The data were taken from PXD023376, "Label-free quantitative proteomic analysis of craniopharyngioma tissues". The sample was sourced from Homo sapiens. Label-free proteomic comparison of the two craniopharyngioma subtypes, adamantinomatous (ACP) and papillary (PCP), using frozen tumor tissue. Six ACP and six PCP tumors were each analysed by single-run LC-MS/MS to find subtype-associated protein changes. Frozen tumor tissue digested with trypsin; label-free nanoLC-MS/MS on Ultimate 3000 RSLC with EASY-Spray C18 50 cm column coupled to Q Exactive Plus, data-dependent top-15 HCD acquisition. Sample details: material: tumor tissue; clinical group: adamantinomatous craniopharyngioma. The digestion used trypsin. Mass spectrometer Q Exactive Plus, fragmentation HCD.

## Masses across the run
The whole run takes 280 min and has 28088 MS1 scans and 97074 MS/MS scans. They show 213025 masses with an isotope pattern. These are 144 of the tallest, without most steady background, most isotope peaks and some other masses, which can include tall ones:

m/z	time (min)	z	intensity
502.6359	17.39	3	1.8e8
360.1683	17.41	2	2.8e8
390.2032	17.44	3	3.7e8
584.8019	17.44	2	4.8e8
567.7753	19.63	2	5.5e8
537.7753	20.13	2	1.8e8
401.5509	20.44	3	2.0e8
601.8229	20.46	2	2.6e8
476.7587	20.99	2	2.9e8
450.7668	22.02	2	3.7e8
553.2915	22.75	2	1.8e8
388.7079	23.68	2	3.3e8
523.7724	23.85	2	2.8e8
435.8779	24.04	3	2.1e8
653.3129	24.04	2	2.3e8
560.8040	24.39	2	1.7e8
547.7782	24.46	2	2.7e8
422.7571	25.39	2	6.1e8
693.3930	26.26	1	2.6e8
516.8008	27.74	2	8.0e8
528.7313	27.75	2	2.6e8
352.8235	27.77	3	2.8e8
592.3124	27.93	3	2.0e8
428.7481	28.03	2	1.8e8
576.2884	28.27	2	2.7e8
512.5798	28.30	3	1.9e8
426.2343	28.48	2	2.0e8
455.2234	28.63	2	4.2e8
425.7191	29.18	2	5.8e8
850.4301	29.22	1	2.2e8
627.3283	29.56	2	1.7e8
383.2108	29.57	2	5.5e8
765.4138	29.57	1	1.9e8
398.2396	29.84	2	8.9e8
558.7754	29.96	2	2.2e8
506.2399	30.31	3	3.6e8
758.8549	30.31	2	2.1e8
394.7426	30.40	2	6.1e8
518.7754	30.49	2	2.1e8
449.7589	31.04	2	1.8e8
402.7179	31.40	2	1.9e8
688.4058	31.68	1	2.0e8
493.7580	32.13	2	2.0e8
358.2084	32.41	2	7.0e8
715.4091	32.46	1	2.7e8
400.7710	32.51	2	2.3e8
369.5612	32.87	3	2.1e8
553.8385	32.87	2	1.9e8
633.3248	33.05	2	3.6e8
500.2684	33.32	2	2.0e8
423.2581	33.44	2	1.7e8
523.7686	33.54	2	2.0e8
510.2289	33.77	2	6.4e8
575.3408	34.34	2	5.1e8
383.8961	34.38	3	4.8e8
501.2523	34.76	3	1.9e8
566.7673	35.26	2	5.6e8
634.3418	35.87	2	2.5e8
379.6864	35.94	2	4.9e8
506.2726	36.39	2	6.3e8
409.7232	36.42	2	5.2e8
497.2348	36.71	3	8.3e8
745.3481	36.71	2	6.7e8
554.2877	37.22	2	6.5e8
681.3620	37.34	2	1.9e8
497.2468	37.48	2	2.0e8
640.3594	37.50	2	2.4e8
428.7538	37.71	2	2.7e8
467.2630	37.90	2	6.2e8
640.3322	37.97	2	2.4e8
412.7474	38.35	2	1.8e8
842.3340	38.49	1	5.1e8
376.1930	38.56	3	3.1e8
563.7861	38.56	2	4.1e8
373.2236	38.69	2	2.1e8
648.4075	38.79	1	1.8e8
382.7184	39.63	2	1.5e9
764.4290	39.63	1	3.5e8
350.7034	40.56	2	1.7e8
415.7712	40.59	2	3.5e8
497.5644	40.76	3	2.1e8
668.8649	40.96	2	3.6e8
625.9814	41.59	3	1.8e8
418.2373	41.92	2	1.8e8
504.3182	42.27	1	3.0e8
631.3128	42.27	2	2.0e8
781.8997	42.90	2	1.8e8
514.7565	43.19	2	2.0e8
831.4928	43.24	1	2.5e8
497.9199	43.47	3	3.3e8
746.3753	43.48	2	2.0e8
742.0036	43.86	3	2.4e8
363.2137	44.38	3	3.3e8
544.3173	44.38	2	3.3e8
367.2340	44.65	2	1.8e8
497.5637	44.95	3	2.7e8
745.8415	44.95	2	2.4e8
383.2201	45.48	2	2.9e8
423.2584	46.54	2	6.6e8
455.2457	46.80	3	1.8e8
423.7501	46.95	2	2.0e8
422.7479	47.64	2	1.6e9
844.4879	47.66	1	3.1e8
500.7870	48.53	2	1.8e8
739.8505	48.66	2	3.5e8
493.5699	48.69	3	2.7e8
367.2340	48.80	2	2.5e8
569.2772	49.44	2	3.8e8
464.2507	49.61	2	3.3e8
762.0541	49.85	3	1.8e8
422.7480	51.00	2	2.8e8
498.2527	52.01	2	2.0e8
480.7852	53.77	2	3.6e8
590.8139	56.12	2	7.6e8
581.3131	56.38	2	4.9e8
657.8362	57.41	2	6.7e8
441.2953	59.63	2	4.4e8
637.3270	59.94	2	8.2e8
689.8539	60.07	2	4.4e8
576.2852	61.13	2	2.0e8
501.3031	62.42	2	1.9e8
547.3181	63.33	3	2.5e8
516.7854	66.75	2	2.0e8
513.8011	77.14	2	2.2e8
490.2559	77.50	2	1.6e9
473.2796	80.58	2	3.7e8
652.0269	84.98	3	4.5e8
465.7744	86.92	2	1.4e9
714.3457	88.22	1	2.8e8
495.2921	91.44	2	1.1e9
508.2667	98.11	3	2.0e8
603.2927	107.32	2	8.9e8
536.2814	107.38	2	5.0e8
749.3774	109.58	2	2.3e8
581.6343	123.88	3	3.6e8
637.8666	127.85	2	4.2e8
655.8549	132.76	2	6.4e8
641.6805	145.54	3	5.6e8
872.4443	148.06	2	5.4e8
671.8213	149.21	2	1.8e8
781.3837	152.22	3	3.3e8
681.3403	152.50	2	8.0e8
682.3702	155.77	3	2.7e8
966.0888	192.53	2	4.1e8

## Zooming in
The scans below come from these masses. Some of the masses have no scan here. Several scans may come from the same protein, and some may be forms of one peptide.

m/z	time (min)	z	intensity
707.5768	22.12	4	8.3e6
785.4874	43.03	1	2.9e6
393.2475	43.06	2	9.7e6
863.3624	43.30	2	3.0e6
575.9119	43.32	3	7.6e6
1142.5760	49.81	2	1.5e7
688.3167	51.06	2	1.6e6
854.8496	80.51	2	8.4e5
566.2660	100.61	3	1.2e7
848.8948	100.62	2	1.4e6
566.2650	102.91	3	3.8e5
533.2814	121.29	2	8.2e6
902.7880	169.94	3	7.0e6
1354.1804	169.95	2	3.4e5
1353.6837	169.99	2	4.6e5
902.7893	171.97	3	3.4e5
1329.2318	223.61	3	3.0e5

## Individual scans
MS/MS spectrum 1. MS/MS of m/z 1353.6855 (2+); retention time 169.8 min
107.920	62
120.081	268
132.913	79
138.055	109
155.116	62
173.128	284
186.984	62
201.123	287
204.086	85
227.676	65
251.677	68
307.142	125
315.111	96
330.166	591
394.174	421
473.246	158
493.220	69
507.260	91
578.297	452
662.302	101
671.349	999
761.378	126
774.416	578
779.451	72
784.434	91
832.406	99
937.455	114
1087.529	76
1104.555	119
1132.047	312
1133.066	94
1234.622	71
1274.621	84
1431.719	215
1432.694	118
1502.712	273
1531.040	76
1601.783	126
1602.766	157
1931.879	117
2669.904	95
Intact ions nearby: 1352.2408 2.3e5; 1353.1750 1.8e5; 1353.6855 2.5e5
Candidates, best first: {"TVEIPGC[Carbamidomethyl]PLHVAPYFSYPVALSC[Carbamidomethyl]K picked at isotope +1": "probable"}
From: Thyrotropin subunit beta (TSHB, P01222)
Fragment matches:
y2	307.142
y3	394.174
y4	507.260
y5	578.297
y7	774.416
y12	1431.719
y13	1502.712
y14	1601.783
y20²⁺	1132.047
b2	201.123
b3	330.166
b10	1104.555
b15-H2O²⁺	832.406
a2	173.128
internal PGC[Carbamidomethyl]	315.111
internal PGC[Carbamidomethyl]PLH	662.302
imm F	120.081

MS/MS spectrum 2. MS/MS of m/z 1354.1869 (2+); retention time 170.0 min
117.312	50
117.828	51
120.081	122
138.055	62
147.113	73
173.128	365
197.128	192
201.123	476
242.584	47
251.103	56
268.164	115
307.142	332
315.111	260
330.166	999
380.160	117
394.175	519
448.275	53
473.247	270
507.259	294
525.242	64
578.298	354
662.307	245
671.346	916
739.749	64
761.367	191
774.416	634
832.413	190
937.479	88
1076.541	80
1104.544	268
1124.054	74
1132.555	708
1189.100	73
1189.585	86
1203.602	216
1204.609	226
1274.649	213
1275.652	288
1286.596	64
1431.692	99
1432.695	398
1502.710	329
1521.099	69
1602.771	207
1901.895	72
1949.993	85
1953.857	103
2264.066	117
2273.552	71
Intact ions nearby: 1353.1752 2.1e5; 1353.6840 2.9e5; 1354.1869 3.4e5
Candidates, best first: {"TVEIPGC[Carbamidomethyl]PLHVAPYFSYPVALSC[Carbamidomethyl]K picked at isotope +2": "confident"}
From: Thyrotropin subunit beta (TSHB, P01222)
Fragment matches:
y1	147.113
y2	307.142
y3	394.175
y4	507.259
y5	578.298
y7	774.416
y8	937.479
y12	1431.692
b2	201.123
b3	330.166
b10	1104.544
b12	1274.649
b15-H2O²⁺	832.413
a2	173.128
internal PV	197.128
internal SY	251.103
internal IPG	268.164
internal PGC[Carbamidomethyl]	315.111
internal PGC[Carbamidomethyl]PLH	662.307
imm F	120.081
b12 iso1	1275.652
y12 iso1	1432.695

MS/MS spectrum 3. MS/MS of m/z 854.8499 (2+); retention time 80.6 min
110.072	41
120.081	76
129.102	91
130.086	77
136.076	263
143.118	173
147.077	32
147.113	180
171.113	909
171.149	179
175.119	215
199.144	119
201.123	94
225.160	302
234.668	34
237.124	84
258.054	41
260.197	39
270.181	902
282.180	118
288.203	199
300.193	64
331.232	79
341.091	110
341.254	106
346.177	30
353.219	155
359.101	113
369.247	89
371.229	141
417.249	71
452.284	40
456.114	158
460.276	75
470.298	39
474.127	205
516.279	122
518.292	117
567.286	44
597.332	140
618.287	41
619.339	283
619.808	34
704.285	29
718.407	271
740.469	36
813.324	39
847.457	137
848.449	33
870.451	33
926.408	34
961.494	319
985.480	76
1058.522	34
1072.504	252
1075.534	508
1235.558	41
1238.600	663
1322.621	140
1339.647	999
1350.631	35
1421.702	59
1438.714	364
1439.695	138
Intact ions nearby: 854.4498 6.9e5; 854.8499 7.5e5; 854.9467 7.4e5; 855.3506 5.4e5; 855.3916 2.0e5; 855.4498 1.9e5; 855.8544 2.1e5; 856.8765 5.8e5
Candidates, best first: {"C[Carbamidomethyl]N[Ammonia-loss]TDYSDC[Carbamidomethyl]IHEAIK": "likely"}
From: Thyrotropin subunit beta (TSHB, P01222), if the peptide is right
Fragment matches:
y1	147.113
y2	260.197
y3	331.232
y4	460.276
y5	597.332
y7	870.451
y8	985.480
y9	1072.504
y10	1235.558
y10²⁺	618.287
b2	258.054
b3	359.101
b4	474.127
y1-H2O	129.102
y1-NH3	130.086
b3-H2O	341.091
b4-H2O	456.114
imm H	110.072
imm Y	136.076

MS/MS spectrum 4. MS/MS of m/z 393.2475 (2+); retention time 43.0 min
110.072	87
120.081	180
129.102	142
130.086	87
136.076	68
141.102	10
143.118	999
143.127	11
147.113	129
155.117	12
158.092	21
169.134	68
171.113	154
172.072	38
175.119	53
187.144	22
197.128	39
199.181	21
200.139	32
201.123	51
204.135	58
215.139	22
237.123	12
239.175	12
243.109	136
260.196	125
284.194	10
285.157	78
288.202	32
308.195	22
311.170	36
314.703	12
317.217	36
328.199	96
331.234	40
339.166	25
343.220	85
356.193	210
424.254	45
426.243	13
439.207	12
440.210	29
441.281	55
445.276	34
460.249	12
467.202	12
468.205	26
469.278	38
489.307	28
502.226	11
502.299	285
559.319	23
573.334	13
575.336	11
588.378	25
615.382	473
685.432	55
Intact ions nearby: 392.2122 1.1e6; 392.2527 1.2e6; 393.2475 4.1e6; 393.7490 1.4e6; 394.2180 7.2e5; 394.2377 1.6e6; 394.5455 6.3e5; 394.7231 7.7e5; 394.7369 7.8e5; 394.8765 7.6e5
Candidates, best first: {"GILGNAIK": "confident"}
From: Phospholipid hydroperoxide glutathione peroxidase GPX4 (GPX4, P36969)
Fragment matches:
y1	147.113
y2	260.196
y3	331.234
y4	445.276
y5	502.299
y6	615.382
y6²⁺	308.195
b2	171.113
b3	284.194
y1-H2O	129.102
y1-NH3	130.086
a2	143.118
internal GN	172.072
internal GNA	243.109
internal LGN	285.157
internal LGNA	356.193

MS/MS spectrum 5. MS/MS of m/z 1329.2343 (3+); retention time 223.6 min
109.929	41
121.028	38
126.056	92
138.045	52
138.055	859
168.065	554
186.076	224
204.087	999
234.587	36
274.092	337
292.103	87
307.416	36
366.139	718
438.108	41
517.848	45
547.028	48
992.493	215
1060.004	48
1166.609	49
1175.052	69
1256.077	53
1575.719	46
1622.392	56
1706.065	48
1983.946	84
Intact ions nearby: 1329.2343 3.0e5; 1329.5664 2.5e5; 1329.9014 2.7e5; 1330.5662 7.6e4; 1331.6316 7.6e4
Candidates, best first: unidentified

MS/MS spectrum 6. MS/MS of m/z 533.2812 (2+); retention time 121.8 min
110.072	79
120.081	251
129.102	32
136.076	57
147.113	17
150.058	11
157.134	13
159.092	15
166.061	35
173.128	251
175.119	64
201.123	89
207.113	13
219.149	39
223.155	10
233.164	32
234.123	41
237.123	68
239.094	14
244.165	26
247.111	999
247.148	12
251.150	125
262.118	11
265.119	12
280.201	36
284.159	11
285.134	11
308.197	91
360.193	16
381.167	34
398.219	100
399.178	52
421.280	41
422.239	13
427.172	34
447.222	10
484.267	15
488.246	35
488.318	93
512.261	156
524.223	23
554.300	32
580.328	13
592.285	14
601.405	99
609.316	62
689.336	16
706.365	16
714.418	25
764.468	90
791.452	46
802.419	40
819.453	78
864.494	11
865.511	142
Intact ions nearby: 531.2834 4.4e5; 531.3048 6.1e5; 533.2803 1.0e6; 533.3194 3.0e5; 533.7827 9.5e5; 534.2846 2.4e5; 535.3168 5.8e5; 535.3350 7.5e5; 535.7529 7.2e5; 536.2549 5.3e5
Candidates, best first: {"M[Oxidation]VLGSSTQVK": "likely"}
From: Isoform 2 of Tubulointerstitial nephritis antigen-like (TINAGL1, Q9GZM7-2), if the peptide is right
Fragment matches:
y1	147.113
y7	706.365
y8	819.453
b2	247.111
b3	360.193
y1-H2O	129.102
y7-NH3	689.336
y8-NH3	802.419

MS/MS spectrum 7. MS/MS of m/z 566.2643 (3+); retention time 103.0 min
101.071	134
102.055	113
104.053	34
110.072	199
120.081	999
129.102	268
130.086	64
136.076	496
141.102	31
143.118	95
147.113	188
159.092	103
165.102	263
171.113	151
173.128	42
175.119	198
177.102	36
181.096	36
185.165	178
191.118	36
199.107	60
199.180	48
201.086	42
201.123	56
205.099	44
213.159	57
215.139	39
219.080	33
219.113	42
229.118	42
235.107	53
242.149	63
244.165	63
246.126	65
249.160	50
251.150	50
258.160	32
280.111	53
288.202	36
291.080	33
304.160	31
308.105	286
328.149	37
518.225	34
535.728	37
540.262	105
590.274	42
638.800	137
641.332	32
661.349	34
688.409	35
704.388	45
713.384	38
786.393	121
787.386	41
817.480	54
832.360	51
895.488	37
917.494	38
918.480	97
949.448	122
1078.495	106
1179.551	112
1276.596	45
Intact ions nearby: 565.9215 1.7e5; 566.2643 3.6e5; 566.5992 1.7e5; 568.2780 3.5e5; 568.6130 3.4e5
Candidates, best first: {"FC[Carbamidomethyl]IPTEYTMHIER": "confident"}
From: Thyrotropin subunit beta (TSHB, P01222)
Fragment matches:
y1	175.119
y2	304.160
y6	786.393
y7	949.448
y8	1078.495
y9	1179.551
y9²⁺	590.274
y10	1276.596
y10²⁺	638.800
b2	308.105
a2	280.111
internal PT-CO	171.113
internal PT-H2O	181.096
internal PT	199.107
internal HI	251.150
internal PTE	328.149
imm E	102.055
imm M	104.053
imm H	110.072
imm F	120.081
imm Y	136.076

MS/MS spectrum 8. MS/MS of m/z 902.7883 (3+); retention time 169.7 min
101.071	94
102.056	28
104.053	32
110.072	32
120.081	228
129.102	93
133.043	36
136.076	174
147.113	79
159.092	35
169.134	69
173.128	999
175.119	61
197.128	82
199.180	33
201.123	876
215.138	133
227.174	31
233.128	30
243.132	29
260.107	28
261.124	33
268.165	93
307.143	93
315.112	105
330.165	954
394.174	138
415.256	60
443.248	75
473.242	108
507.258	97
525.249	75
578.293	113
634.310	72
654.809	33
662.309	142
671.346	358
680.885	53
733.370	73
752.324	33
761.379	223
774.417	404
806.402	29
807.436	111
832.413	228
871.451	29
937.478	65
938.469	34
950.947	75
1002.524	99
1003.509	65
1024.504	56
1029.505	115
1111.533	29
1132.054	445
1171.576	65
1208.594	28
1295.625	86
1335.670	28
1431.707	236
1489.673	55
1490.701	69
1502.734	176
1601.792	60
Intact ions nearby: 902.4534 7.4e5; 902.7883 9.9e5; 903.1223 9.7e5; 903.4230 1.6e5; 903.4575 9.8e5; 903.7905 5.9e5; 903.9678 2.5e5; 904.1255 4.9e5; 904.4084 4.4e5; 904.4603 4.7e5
Candidates, best first: {"TVEIPGC[Carbamidomethyl]PLHVAPYFSYPVALSC[Carbamidomethyl]K picked at isotope +1": "confident"}
From: Thyrotropin subunit beta (TSHB, P01222)
Fragment matches:
y1	147.113
y2	307.143
y3	394.174
y4	507.258
y5	578.293
y7	774.417
y8	937.478
y9	1024.504
y10	1171.576
y12	1431.707
y13	1502.734
y14	1601.792
y20²⁺	1132.054
b2	201.123
b3	330.165
b4	443.248
y1-H2O	129.102
b15-H2O²⁺	832.413
a2	173.128
a4	415.256
internal PV-CO	169.134
internal PV	197.128
internal EI-CO	215.138
internal PY-CO	233.128
internal EI	243.132
internal PY	261.124
internal IPG	268.165
internal PGC[Carbamidomethyl]	315.112
internal PGC[Carbamidomethyl]PL	525.249
internal PGC[Carbamidomethyl]PLH	662.309
imm E	102.056
imm H	110.072
imm F	120.081
imm C(cam)	133.043
imm Y	136.076

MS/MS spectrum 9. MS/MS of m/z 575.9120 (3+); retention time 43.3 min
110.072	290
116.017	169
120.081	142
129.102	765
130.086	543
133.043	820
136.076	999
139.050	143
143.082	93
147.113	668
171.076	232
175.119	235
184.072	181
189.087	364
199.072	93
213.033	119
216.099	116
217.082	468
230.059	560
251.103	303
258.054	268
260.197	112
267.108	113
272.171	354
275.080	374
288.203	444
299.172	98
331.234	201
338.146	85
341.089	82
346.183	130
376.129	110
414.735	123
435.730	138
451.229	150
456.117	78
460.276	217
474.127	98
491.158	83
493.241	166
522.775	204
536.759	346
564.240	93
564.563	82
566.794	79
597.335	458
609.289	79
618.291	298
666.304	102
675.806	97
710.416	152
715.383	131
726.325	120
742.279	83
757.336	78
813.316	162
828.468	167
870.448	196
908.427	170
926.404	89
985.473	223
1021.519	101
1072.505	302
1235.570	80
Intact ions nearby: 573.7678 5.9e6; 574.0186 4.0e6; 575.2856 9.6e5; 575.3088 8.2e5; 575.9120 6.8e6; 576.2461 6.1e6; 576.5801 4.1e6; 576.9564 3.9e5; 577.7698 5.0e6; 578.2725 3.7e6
Candidates, best first: {"C[Carbamidomethyl]NTDYSDC[Carbamidomethyl]IHEAIK": "confident"}
From: Thyrotropin subunit beta (TSHB, P01222)
Fragment matches:
y1	147.113
y2	260.197
y3	331.234
y4	460.276
y5	597.335
y5²⁺	299.172
y6	710.416
y7	870.448
y7²⁺	435.730
y8	985.473
y8²⁺	493.241
y9	1072.505
y9²⁺	536.759
y10	1235.570
y10²⁺	618.291
y11²⁺	675.806
y12²⁺	726.325
b2	275.080
b3	376.129
b4	491.158
y1-H2O	129.102
y1-NH3	130.086
y10-H2O²⁺	609.289
b2-NH3	258.054
b4-NH3	474.127
a1	133.043
internal TD-CO	189.087
internal TD-H2O	199.072
internal NT	216.099
internal TD	217.082
internal YS	251.103
internal HE	267.108
internal HEA	338.146
internal IHEA	451.229
imm H	110.072
imm Y	136.076

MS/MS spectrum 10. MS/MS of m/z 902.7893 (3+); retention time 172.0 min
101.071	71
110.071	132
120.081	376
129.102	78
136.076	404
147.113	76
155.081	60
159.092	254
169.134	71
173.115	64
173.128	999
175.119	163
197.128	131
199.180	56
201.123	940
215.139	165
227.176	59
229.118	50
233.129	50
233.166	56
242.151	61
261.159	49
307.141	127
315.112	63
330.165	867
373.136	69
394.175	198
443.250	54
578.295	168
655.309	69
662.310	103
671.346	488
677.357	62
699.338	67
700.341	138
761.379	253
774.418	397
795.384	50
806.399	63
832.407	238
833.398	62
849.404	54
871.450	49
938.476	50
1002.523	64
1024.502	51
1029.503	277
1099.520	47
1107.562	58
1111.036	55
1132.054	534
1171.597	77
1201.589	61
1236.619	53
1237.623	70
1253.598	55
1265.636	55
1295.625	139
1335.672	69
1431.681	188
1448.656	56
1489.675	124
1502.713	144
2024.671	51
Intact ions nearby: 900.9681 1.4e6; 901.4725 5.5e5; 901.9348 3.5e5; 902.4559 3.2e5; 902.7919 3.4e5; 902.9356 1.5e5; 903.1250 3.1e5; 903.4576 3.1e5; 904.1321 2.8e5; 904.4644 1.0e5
Candidates, best first: {"TVEIPGC[Carbamidomethyl]PLHVAPYFSYPVALSC[Carbamidomethyl]K picked at isotope +1": "confident"}
From: Thyrotropin subunit beta (TSHB, P01222)
Fragment matches:
y1	147.113
y2	307.141
y3	394.175
y5	578.295
y6	677.357
y7	774.418
y9	1024.502
y12	1431.681
y20²⁺	1132.054
b2	201.123
b3	330.165
b4	443.250
y1-H2O	129.102
b15-H2O²⁺	832.407
a2	173.128
internal PG	155.081
internal PV-CO	169.134
internal PV	197.128
internal VE	229.118
internal PGC[Carbamidomethyl]	315.112
internal PGC[Carbamidomethyl]PLH	662.310
imm H	110.071
imm F	120.081
imm Y	136.076

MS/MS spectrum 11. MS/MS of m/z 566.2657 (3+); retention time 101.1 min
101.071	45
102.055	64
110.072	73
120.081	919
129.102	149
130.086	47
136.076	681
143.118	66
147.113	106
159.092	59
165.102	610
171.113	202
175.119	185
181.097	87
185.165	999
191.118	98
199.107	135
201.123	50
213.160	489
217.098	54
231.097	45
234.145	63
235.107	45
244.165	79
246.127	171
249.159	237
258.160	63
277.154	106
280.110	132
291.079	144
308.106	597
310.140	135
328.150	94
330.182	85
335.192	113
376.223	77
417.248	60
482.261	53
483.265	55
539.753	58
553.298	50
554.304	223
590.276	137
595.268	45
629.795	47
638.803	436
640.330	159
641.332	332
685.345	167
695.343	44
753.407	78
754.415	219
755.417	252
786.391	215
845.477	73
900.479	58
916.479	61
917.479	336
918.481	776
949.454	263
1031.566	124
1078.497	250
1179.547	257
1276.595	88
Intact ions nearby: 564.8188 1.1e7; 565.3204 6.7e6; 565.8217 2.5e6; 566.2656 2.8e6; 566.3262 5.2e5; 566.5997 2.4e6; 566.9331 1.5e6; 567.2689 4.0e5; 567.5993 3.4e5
The same precursor as scan 7, but 2 min earlier. Shared peaks include scan 7's y1, y6, y7, y8, y9, y9²⁺, y10 and y10²⁺.
Candidates, best first: {"FC[Carbamidomethyl]IPTEYTMHIER": "confident"}
From: Thyrotropin subunit beta (TSHB, P01222)
Fragment matches:
y1	175.119
y3	417.248
y4	554.304
y5	685.345
y6	786.391
y7	949.454
y8	1078.497
y8²⁺	539.753
y9	1179.547
y9²⁺	590.276
y10	1276.595
y10²⁺	638.803
y11²⁺	695.343
b2	308.106
y10-H2O²⁺	629.795
a2	280.110
internal PTE-H2O	310.140
internal PTE	328.150
imm E	102.055
imm H	110.072
imm F	120.081
imm Y	136.076

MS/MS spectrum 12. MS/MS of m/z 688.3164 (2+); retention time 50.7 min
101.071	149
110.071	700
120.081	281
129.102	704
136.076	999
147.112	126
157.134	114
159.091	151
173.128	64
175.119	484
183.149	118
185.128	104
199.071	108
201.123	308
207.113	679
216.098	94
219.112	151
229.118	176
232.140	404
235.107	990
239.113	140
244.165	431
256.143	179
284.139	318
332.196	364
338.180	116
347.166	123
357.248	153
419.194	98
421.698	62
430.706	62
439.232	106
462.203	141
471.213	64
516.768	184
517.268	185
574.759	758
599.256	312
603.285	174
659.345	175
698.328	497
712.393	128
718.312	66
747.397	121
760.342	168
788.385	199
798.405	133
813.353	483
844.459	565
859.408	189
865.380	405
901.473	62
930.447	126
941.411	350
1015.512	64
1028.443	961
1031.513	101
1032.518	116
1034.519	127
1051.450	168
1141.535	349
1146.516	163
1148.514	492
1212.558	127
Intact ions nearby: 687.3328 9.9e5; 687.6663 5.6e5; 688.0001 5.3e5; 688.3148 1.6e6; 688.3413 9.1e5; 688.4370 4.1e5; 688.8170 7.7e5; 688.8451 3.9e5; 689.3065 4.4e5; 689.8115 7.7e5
Candidates, best first: {"YALSQDVC[Carbamidomethyl]TYR": "confident"}
From: Thyrotropin subunit beta (TSHB, P01222)
Fragment matches:
y1	175.119
y2	338.180
y3	439.232
y4	599.256
y5	698.328
y6	813.353
y7	941.411
y7²⁺	471.213
y8	1028.443
y9	1141.535
y10	1212.558
b2	235.107
y7-H2O²⁺	462.203
b7-NH3	760.342
a2	207.113
imm Q	101.071
imm Y	136.076

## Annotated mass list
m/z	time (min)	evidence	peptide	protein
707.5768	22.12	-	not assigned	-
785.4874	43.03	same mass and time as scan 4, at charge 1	GILGNAIK	GPX4
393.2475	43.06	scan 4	GILGNAIK	GPX4
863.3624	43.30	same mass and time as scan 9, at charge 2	C[Carbamidomethyl]NTDYSDC[Carbamidomethyl]IHEAIK	TSHB
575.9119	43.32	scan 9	C[Carbamidomethyl]NTDYSDC[Carbamidomethyl]IHEAIK	TSHB
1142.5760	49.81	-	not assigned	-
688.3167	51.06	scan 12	YALSQDVC[Carbamidomethyl]TYR	TSHB
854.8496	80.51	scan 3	C[Carbamidomethyl]N[Ammonia-loss]TDYSDC[Carbamidomethyl]IHEAIK (uncertain)	TSHB, if the peptide is right
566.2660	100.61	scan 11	FC[Carbamidomethyl]IPTEYTMHIER	TSHB
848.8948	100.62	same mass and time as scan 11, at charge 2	FC[Carbamidomethyl]IPTEYTMHIER	TSHB
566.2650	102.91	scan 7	FC[Carbamidomethyl]IPTEYTMHIER	TSHB
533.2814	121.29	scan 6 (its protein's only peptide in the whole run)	M[Oxidation]VLGSSTQVK (uncertain)	TINAGL1, if the peptide is right (rests on one peptide)
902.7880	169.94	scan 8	TVEIPGC[Carbamidomethyl]PLHVAPYFSYPVALSC[Carbamidomethyl]K picked at isotope +1	TSHB
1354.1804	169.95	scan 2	TVEIPGC[Carbamidomethyl]PLHVAPYFSYPVALSC[Carbamidomethyl]K picked at isotope +2	TSHB
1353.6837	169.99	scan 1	TVEIPGC[Carbamidomethyl]PLHVAPYFSYPVALSC[Carbamidomethyl]K picked at isotope +1	TSHB
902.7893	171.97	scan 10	TVEIPGC[Carbamidomethyl]PLHVAPYFSYPVALSC[Carbamidomethyl]K picked at isotope +1	TSHB
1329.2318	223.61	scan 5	not assigned	-

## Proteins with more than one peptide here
- Scans 1, 2, 7, 8, 9, 10, 11 and 12: 4 peptides of Thyrotropin subunit beta (TSHB, P01222). These scans cover residues 21-33, 65-75, 81-104 and 108-121 of its 138 residues. Scan 3 may belong here too.